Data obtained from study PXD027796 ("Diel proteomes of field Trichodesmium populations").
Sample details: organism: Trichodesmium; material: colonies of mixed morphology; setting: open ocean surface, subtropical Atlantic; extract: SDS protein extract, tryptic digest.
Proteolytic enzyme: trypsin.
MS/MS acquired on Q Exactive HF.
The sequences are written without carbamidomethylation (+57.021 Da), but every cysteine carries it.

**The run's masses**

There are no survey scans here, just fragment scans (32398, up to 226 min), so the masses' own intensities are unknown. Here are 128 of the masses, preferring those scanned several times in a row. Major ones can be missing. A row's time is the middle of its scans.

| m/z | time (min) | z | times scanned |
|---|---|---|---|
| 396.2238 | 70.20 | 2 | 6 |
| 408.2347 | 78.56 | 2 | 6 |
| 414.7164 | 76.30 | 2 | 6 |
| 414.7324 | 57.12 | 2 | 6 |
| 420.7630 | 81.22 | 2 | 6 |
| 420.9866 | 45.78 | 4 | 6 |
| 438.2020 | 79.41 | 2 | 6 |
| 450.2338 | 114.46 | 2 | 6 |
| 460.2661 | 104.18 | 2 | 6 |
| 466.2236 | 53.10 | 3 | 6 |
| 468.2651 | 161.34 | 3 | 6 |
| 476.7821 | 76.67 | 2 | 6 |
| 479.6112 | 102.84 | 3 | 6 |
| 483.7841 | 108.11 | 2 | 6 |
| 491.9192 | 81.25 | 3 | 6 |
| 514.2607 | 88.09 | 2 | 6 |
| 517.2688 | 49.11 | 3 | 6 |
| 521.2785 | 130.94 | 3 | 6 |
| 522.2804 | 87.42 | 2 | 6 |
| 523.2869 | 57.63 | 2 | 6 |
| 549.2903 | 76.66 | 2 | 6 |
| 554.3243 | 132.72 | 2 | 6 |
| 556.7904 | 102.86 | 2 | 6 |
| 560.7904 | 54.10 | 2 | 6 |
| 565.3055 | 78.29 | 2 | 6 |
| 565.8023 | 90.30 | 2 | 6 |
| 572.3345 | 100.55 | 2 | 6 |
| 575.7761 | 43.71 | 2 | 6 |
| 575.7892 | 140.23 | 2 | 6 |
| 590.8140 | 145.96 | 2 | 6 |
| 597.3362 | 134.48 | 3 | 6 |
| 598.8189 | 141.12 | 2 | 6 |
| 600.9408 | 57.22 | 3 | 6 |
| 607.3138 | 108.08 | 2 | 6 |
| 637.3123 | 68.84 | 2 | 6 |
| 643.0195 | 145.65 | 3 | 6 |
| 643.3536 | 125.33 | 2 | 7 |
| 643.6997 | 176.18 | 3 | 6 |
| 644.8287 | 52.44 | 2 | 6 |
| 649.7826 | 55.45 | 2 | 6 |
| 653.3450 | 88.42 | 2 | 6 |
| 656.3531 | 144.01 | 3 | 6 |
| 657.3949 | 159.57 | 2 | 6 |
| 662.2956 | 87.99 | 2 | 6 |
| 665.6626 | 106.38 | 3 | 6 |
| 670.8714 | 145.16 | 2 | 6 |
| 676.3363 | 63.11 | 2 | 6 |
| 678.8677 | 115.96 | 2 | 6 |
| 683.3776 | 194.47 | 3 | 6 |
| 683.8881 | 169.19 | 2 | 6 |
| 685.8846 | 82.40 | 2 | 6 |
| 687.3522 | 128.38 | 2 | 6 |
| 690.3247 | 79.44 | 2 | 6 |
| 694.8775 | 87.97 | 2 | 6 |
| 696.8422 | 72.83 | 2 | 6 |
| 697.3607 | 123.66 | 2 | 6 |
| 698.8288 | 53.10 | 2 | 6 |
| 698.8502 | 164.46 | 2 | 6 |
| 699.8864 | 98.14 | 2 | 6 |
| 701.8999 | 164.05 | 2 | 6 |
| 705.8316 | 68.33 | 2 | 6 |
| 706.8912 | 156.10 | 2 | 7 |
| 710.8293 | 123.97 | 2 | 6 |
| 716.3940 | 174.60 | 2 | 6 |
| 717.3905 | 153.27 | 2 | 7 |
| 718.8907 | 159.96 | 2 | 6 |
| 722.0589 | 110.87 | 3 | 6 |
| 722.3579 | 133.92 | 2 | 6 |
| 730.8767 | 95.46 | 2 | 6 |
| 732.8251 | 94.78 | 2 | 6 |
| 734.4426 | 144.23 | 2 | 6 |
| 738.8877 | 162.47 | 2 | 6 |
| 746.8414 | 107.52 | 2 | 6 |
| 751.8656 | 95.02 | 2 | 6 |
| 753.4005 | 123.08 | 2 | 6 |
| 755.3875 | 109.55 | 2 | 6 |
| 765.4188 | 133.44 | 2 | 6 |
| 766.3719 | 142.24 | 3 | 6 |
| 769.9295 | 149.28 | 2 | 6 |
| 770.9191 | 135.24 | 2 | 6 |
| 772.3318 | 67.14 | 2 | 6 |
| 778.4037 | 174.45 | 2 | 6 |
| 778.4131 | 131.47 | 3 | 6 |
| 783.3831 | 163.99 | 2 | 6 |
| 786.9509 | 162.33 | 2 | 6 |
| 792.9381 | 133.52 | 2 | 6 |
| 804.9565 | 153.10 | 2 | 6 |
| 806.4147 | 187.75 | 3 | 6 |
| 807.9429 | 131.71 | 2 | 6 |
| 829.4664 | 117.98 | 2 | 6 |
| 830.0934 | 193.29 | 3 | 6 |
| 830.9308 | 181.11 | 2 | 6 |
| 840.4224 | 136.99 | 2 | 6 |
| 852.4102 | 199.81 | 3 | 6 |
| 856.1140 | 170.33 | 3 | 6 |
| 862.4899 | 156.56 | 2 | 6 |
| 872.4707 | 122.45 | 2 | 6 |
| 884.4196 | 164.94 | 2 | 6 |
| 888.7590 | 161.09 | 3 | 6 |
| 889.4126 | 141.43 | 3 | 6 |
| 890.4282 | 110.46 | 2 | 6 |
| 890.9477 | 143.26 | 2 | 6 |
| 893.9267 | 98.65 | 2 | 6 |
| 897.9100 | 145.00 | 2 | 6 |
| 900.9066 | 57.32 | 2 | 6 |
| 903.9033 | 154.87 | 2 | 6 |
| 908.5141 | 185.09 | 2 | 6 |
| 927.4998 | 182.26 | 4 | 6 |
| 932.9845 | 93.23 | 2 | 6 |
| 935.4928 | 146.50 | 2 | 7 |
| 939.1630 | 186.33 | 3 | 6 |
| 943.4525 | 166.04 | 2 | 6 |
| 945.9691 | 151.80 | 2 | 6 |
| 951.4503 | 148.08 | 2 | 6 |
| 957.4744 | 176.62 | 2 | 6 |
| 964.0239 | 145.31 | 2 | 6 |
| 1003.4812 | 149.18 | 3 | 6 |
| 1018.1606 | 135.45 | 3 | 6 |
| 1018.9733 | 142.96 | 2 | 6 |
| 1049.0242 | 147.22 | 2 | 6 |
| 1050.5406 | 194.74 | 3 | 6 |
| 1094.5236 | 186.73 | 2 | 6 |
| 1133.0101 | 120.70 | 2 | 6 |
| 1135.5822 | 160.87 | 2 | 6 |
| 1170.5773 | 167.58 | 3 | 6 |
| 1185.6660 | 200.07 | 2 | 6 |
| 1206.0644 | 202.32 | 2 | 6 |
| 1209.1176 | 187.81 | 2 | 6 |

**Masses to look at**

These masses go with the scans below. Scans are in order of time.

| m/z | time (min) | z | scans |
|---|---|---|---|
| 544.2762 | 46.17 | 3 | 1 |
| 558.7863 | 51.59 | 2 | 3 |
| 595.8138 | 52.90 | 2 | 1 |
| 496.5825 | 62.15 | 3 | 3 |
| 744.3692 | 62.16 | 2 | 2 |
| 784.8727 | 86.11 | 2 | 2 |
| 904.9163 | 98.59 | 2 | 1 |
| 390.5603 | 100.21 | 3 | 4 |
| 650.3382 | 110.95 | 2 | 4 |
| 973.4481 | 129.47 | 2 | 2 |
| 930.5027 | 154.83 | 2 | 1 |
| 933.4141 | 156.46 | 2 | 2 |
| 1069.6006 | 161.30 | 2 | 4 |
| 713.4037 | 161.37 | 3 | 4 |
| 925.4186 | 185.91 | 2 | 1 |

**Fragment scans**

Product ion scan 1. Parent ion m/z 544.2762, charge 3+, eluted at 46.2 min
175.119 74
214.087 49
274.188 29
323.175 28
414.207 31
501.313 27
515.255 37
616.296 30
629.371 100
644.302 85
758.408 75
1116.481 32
Putative peptide: RQETETQEQNLVR
Match confidence: confident, 99%
Assignments:
175.119	y1
274.188	y2
414.207	b3
501.313	y4
515.255	b4
629.371	y5
644.302	b5
758.408	y6

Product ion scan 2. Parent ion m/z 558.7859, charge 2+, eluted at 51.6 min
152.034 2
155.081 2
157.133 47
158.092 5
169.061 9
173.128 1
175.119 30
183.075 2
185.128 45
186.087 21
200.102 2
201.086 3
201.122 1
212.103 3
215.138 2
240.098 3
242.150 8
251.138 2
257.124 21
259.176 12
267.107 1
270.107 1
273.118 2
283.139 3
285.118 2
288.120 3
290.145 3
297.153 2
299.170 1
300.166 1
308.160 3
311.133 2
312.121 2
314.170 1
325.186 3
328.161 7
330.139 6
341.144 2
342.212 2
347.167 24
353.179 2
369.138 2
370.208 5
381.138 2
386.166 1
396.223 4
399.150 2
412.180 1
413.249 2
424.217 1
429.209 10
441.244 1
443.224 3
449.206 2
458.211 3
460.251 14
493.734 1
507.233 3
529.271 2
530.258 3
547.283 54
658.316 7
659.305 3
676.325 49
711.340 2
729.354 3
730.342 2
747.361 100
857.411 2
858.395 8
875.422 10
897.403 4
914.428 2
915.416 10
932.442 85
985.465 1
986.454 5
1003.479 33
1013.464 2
Putative peptide: LAGQAESLGDR
Match confidence: confident, 99%
Assignments:
157.133	a2
158.092	y1-17
173.128	internal SL-28
175.119	y1
183.075	internal AE-18
185.128	b2
186.087	internal GQ
200.102	internal QA
201.086	internal AE
201.122	internal SL
242.150	b3
257.124	internal AGQ
270.107	internal AES-18
273.118	y2-17
288.120	internal AES
290.145	y2
328.161	internal AGQA
330.139	y3-17
342.212	a4
347.167	y3
353.179	b4-17
370.208	b4
386.166	internal GQAE
413.249	a5
424.217	b5-17
429.209	y8-18^2
441.244	b5
443.224	y4-17
458.211	y9-17^2
460.251	y4
493.734	y10-17^2
529.271	y5-18
530.258	y5-17
547.283	y5
658.316	y6-18
659.305	y6-17
676.325	y6
729.354	y7-18
730.342	y7-17
747.361	y7
857.411	y8-18
858.395	y8-17
875.422	y8
914.428	y9-18
915.416	y9-17
932.442	y9
985.465	y10-18
986.454	y10-17
1003.479	y10

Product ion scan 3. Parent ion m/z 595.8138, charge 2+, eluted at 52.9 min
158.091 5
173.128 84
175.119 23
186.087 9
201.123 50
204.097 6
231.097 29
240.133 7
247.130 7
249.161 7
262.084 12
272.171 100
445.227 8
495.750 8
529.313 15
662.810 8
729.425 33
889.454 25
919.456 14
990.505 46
Putative peptide: SITCSIKEPR
Match confidence: confident, 99%
Assignments:
158.091	y1-17
173.128	a2
175.119	y1
201.123	b2
262.084	internal TC
272.171	y2
445.227	y7^2
495.750	y8^2
529.313	y4
729.425	y6
889.454	y7
919.456	b8
990.505	y8

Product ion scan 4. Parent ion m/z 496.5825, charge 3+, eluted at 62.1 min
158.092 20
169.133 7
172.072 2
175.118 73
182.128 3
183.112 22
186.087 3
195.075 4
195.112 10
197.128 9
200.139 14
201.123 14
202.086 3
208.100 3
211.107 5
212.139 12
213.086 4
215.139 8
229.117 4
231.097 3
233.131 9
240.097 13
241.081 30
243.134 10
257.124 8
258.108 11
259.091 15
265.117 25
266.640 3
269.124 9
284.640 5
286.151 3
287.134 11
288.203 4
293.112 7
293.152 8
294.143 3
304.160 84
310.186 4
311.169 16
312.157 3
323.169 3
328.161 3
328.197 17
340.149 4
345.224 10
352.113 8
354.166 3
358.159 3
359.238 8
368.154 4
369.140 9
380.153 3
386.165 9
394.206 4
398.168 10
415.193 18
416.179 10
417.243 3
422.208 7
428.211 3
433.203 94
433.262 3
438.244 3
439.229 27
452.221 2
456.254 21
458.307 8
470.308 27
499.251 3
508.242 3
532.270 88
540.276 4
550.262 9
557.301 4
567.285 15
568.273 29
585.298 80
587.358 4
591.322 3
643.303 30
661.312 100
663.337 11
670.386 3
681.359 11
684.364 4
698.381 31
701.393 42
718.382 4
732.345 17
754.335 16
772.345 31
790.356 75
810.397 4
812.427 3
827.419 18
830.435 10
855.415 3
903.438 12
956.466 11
Putative peptide: KAQQELEEAE(+14.02)E(+14.02)R
Match confidence: likely, 75%
Alternative assignments: KAQQELEE(+14.02)AE(+14.02)ER - unlikely, 10%
Assignments for the first candidate:
158.092	y1-17
175.118	y1
182.128	b2-18
183.112	b2-17
200.139	b2
215.139	internal EL-28
231.097	internal EE-28
240.097	internal QE-18
241.081	internal EE-18
243.134	internal EL
257.124	internal QQ
258.108	internal QE
259.091	internal EE
266.640	y4^2
284.640	b5-17^2
293.152	b5^2
310.186	b3-18
311.169	b3-17
328.161	internal AQQ
328.197	b3
340.149	internal AE(+14.02)E(+14.02)-18
358.159	internal AE(+14.02)E(+14.02)
368.154	internal QQE-18
386.165	internal QQE
438.244	b4-18
439.229	b4-17
452.221	y7^2
456.254	b4
499.251	internal QQEL
532.270	y4
557.301	a5
567.285	b5-18
568.273	b5-17
585.298	b5
643.303	y5-18
661.312	y5
670.386	a6
681.359	b6-17
698.381	b6
772.345	y6-18
790.356	y6
810.397	b7-17
827.419	b7
903.438	y7
956.466	b8

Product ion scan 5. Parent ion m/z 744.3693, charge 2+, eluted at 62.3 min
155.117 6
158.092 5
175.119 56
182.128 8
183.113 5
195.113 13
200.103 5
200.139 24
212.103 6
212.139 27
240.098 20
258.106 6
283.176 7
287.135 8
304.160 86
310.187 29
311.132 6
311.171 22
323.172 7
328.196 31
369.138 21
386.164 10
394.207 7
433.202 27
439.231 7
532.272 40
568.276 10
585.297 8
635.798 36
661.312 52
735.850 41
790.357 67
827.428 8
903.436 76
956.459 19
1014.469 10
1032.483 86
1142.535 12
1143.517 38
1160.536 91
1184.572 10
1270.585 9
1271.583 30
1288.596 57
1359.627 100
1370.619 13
Putative peptide: unassigned

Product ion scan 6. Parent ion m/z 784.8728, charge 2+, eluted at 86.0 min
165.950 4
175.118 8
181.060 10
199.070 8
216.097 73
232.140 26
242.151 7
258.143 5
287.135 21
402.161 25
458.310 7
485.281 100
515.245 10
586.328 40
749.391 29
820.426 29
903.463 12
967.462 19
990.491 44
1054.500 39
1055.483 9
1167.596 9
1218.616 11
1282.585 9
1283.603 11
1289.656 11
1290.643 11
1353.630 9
Putative peptide: SQADLSM(+15.99)AYTPGVGR
Match confidence: confident, 99%
Assignments:
175.118	y1
199.070	b2-17
216.097	b2
232.140	y2
287.135	b3
402.161	b4
485.281	y5
515.245	b5
586.328	y6
749.391	y7
820.426	y8
903.463	y9-64
967.462	y9
990.491	y10-64
1054.500	y10
1353.630	y13

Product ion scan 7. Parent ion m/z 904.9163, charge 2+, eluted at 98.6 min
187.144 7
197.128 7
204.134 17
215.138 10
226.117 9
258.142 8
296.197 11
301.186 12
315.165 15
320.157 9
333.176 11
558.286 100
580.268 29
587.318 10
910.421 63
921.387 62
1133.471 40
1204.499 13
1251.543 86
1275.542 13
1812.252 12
Putative peptide: LTVGYAAPDPEDPQEGK with a sodium ion in place of a proton (+21.982 Da) (unlocalised)
Match confidence: probable, 90%
Assignments:
187.144	a2
197.128	b2-18
204.134	y2
215.138	b2
226.117	internal PQ
258.142	internal TVG
296.197	b3-18
315.165	y3-18
320.157	internal VGY
333.176	y3
558.286	y5
587.318	b6-18
921.387	y8
1133.471	y10
1204.499	y11
1251.543	b12
1275.542	y12

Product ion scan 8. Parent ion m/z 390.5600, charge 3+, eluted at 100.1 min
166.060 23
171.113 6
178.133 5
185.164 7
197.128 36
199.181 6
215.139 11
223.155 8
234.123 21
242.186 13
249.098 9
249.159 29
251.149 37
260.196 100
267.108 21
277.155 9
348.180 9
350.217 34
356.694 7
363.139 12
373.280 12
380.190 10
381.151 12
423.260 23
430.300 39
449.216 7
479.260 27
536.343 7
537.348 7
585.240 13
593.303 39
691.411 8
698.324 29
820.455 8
Putative peptide: unassigned

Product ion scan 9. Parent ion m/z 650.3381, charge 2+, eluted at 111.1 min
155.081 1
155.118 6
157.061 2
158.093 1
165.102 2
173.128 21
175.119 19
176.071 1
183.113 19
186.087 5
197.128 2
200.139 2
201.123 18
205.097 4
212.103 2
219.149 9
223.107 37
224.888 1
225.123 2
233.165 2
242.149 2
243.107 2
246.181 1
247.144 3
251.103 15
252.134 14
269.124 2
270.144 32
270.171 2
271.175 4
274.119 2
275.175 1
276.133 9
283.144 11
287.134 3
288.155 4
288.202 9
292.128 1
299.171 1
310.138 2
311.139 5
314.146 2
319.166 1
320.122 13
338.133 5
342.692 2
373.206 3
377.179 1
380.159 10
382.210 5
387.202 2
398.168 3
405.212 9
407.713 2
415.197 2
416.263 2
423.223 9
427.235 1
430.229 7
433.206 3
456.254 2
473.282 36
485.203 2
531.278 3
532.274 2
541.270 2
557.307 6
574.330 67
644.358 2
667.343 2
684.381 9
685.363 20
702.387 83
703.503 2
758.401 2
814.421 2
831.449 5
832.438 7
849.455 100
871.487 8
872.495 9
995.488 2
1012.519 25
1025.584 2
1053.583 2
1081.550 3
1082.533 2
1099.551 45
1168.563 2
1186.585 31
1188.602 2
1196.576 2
Putative peptide: LSSYFQTGQLR
Match confidence: confident, 99%
Assignments:
158.093	y1-17
173.128	a2
175.119	y1
183.113	b2-18
186.087	internal GQ
201.123	b2
223.107	internal SY-28
242.149	internal QL
251.103	internal SY
269.124	internal QTG-18
270.144	b3-18
271.175	y2-17
276.133	internal FQ
283.144	internal YF-28
287.134	internal QTG
288.155	b3
288.202	y2
299.171	internal GQL
311.139	internal YF
320.122	internal SSY-18
338.133	internal SSY
342.692	y6-18^2
377.179	internal FQT
380.159	internal SYF-18
398.168	internal SYF
416.263	y3
433.206	b4-18
456.254	y4-17
473.282	y4
485.203	internal SSYF
541.270	y9-18^2
557.307	y5-17
574.330	y5
684.381	y6-18
685.363	y6-17
702.387	y6
831.449	y7-18
849.455	y7
995.488	y8-17
1012.519	y8
1081.550	y9-18
1082.533	y9-17
1099.551	y9
1168.563	y10-18
1186.585	y10

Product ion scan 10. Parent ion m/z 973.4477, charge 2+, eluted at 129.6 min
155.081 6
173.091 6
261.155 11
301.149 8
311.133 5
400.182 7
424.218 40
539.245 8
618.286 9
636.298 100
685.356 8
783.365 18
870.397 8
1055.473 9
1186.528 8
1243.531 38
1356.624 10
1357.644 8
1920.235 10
Putative peptide: ATAGSTTLGMANSFPDYGGK
Match confidence: confident, 99%
Assignments:
155.081	b2-18
173.091	b2
261.155	y3
301.149	b4
424.218	y4
539.245	y5
618.286	y6-18
636.298	y6
685.356	b8-18
783.365	y7
870.397	y8
1055.473	y10
1186.528	y11
1243.531	y12
1356.624	y13

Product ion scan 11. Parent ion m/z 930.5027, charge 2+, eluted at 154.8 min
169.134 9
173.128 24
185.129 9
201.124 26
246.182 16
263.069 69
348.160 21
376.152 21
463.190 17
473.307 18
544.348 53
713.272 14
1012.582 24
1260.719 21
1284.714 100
Putative peptide: TVM(+15.99)DIGGNQGTLIANIVK
Match confidence: probable, 90%
Assignments:
173.128	a2
185.129	internal IA
201.124	b2
246.182	y2
263.069	internal M(+15.99)D
348.160	b3
376.152	internal M(+15.99)DI
463.190	b4
473.307	y4
544.348	y5
1284.714	y13

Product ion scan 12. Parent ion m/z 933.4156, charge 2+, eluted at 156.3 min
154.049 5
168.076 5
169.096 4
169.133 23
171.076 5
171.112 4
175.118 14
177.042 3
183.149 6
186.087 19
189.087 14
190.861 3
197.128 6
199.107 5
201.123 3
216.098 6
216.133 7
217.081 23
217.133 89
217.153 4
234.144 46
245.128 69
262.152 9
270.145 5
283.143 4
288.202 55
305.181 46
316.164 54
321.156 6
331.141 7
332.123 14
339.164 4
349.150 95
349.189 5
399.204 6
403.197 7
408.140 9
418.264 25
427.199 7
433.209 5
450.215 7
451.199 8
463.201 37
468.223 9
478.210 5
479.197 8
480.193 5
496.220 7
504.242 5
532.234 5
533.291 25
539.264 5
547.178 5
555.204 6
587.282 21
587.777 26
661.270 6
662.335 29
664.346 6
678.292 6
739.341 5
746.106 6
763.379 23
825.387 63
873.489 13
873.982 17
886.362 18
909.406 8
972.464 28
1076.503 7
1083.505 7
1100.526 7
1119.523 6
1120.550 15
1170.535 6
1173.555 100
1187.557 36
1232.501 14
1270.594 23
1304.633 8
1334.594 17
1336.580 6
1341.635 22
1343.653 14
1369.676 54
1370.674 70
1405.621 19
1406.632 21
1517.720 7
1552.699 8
Putative peptide: unknown

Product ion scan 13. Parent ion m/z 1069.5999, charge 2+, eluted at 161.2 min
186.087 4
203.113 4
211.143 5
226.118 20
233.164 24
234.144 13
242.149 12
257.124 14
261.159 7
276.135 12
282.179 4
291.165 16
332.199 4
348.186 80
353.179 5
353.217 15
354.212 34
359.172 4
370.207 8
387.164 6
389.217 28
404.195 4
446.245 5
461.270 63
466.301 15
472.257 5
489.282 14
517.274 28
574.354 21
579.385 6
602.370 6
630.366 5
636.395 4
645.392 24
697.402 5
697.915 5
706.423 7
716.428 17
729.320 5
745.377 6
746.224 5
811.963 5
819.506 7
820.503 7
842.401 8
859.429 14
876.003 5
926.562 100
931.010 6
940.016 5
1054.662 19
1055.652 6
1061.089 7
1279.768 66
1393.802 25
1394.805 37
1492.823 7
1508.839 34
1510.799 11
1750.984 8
Putative peptide: FLQGAIDNPQKPLAAIIGGSK
Match confidence: confident, 99%
Assignments:
186.087	internal QG
211.143	internal PL
226.118	internal PQ
233.164	a2
234.144	y2
242.149	internal LQ
257.124	internal QGA
261.159	b2
282.179	internal PLA
291.165	y3
348.186	y4
353.217	internal PLAA
354.212	internal PQK
370.207	internal LQGA
389.217	b3
461.270	y5
466.301	internal PLAAI
489.282	a5
517.274	b5
574.354	y6
579.385	internal PLAAII
645.392	y7
697.402	y14^2
716.428	y8
842.401	b8-17
859.429	b8
926.562	y10
931.010	y19-17^2
1054.662	y11
1061.089	p-17^2
1279.768	y13
1393.802	y14
1394.805	y14 iso1
1508.839	y15

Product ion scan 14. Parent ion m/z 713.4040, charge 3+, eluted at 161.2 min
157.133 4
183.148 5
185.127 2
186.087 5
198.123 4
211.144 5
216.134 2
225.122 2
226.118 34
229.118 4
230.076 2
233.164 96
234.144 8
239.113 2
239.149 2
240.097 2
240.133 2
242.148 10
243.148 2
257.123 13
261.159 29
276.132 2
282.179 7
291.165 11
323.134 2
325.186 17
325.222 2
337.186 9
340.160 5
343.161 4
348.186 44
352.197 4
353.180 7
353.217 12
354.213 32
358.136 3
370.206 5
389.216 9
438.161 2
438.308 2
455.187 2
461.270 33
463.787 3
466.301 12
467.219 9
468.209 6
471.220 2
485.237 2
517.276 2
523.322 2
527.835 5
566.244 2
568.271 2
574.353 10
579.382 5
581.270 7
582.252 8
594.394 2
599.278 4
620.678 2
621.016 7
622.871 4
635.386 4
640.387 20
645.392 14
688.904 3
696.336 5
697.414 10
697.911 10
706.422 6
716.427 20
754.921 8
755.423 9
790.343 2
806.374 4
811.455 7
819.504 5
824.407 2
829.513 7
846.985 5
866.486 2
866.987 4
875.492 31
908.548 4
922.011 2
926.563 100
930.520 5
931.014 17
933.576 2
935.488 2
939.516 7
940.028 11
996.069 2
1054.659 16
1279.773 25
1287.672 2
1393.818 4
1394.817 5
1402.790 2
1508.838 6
The same neutral mass as scan 13, in a different charge state and at about the same time. The peaks in common include that scan's y7, y8, y10, y11, y13, y14, y14^2 and y15.
Putative peptide: FLQGAIDNPQKPLAAIIGGSK
Match confidence: confident, 99%
Assignments:
157.133	internal AI-28
183.148	internal PL-28
185.127	internal AI
186.087	internal QG
198.123	internal PQ-28
211.144	internal PL
216.134	y2-18
226.118	internal PQ
229.118	internal ID
230.076	internal DN
233.164	a2
234.144	y2
242.148	internal LQ
243.148	b2-18
257.123	internal QGA
261.159	b2
282.179	internal PLA
291.165	y3
340.160	internal NPQ
343.161	internal IDN
348.186	y4
353.217	internal PLAA
354.213	internal PQK
370.206	internal LQGA
389.216	b3
455.187	internal DNPQ
461.270	y5
463.787	y10^2
466.301	internal PLAAI
517.276	b5
527.835	y11^2
574.353	y6
579.382	internal PLAAII
635.386	internal PQKPLA
640.387	y13^2
645.392	y7
688.904	y14-17^2
697.414	y14^2
697.911	y14^2 iso1
716.427	y8
754.921	y15^2
755.423	y15^2 iso1
811.455	y16^2
829.513	y9
846.985	y17^2
866.486	y18-18^2
866.987	y18-17^2
875.492	y18^2
908.548	y10-18
926.563	y10
930.520	y19-18^2
931.014	y19-17^2
939.516	y19^2
996.069	y20^2
1054.659	y11
1279.773	y13
1393.818	y14
1394.817	y14 iso1
1508.838	y15

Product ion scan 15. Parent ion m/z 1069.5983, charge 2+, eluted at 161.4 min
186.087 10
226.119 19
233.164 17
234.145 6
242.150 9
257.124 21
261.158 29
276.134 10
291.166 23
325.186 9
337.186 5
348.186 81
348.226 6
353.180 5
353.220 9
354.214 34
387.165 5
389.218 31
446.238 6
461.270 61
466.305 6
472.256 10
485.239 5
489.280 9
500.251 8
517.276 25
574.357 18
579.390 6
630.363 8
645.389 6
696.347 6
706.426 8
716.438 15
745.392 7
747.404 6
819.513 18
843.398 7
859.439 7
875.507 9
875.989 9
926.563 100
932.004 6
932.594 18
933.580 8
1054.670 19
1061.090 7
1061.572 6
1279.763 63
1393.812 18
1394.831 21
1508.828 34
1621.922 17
The same precursor as scan 13 and at about the same time. Recurring here: scan 13's y6, y7, y8, y10, y11, y13, y14 and y15.
Putative peptide: FLQGAIDNPQKPLAAIIGGSK
Match confidence: confident, 99%
Assignments:
186.087	internal QG
226.119	internal PQ
233.164	a2
234.145	y2
242.150	internal LQ
257.124	internal QGA
261.158	b2
291.166	y3
348.186	y4
353.220	internal PLAA
354.214	internal PQK
389.218	b3
446.238	b4
461.270	y5
466.305	internal PLAAI
489.280	a5
500.251	b5-17
517.276	b5
574.357	y6
630.363	b6
645.389	y7
716.438	y8
745.392	b7
747.404	b14^2
859.439	b8
875.507	y18^2
926.563	y10
1054.670	y11
1061.090	p-17^2
1279.763	y13
1393.812	y14
1508.828	y15
1621.922	y16

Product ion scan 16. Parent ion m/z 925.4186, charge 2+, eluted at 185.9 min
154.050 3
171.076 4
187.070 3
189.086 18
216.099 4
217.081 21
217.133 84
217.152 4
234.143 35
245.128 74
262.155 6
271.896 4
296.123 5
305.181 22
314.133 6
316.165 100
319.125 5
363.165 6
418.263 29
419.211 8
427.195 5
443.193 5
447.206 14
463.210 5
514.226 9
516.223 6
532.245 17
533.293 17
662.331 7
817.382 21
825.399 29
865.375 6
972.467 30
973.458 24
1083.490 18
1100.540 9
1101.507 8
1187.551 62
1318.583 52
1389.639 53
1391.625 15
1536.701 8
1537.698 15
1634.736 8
Putative peptide: unidentified

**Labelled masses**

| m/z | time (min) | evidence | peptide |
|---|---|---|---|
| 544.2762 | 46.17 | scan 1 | RQETETQEQNLVR |
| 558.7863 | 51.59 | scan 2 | LAGQAESLGDR |
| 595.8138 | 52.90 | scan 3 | SITCSIKEPR |
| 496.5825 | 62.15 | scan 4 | KAQQELEEAE(+14.02)E(+14.02)R (site uncertain) |
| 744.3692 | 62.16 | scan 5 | unlabelled |
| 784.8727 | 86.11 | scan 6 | SQADLSM(+15.99)AYTPGVGR |
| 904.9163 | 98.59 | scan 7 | LTVGYAAPDPEDPQEGK with a sodium ion in place of a proton (+21.982 Da) (unlocalised) |
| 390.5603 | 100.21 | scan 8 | unlabelled |
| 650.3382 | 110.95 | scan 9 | LSSYFQTGQLR |
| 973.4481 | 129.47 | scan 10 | ATAGSTTLGMANSFPDYGGK |
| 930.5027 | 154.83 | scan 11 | TVM(+15.99)DIGGNQGTLIANIVK |
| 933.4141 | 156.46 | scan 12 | unlabelled |
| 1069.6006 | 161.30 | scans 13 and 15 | FLQGAIDNPQKPLAAIIGGSK |
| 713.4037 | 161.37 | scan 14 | FLQGAIDNPQKPLAAIIGGSK |
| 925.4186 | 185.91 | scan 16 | unlabelled |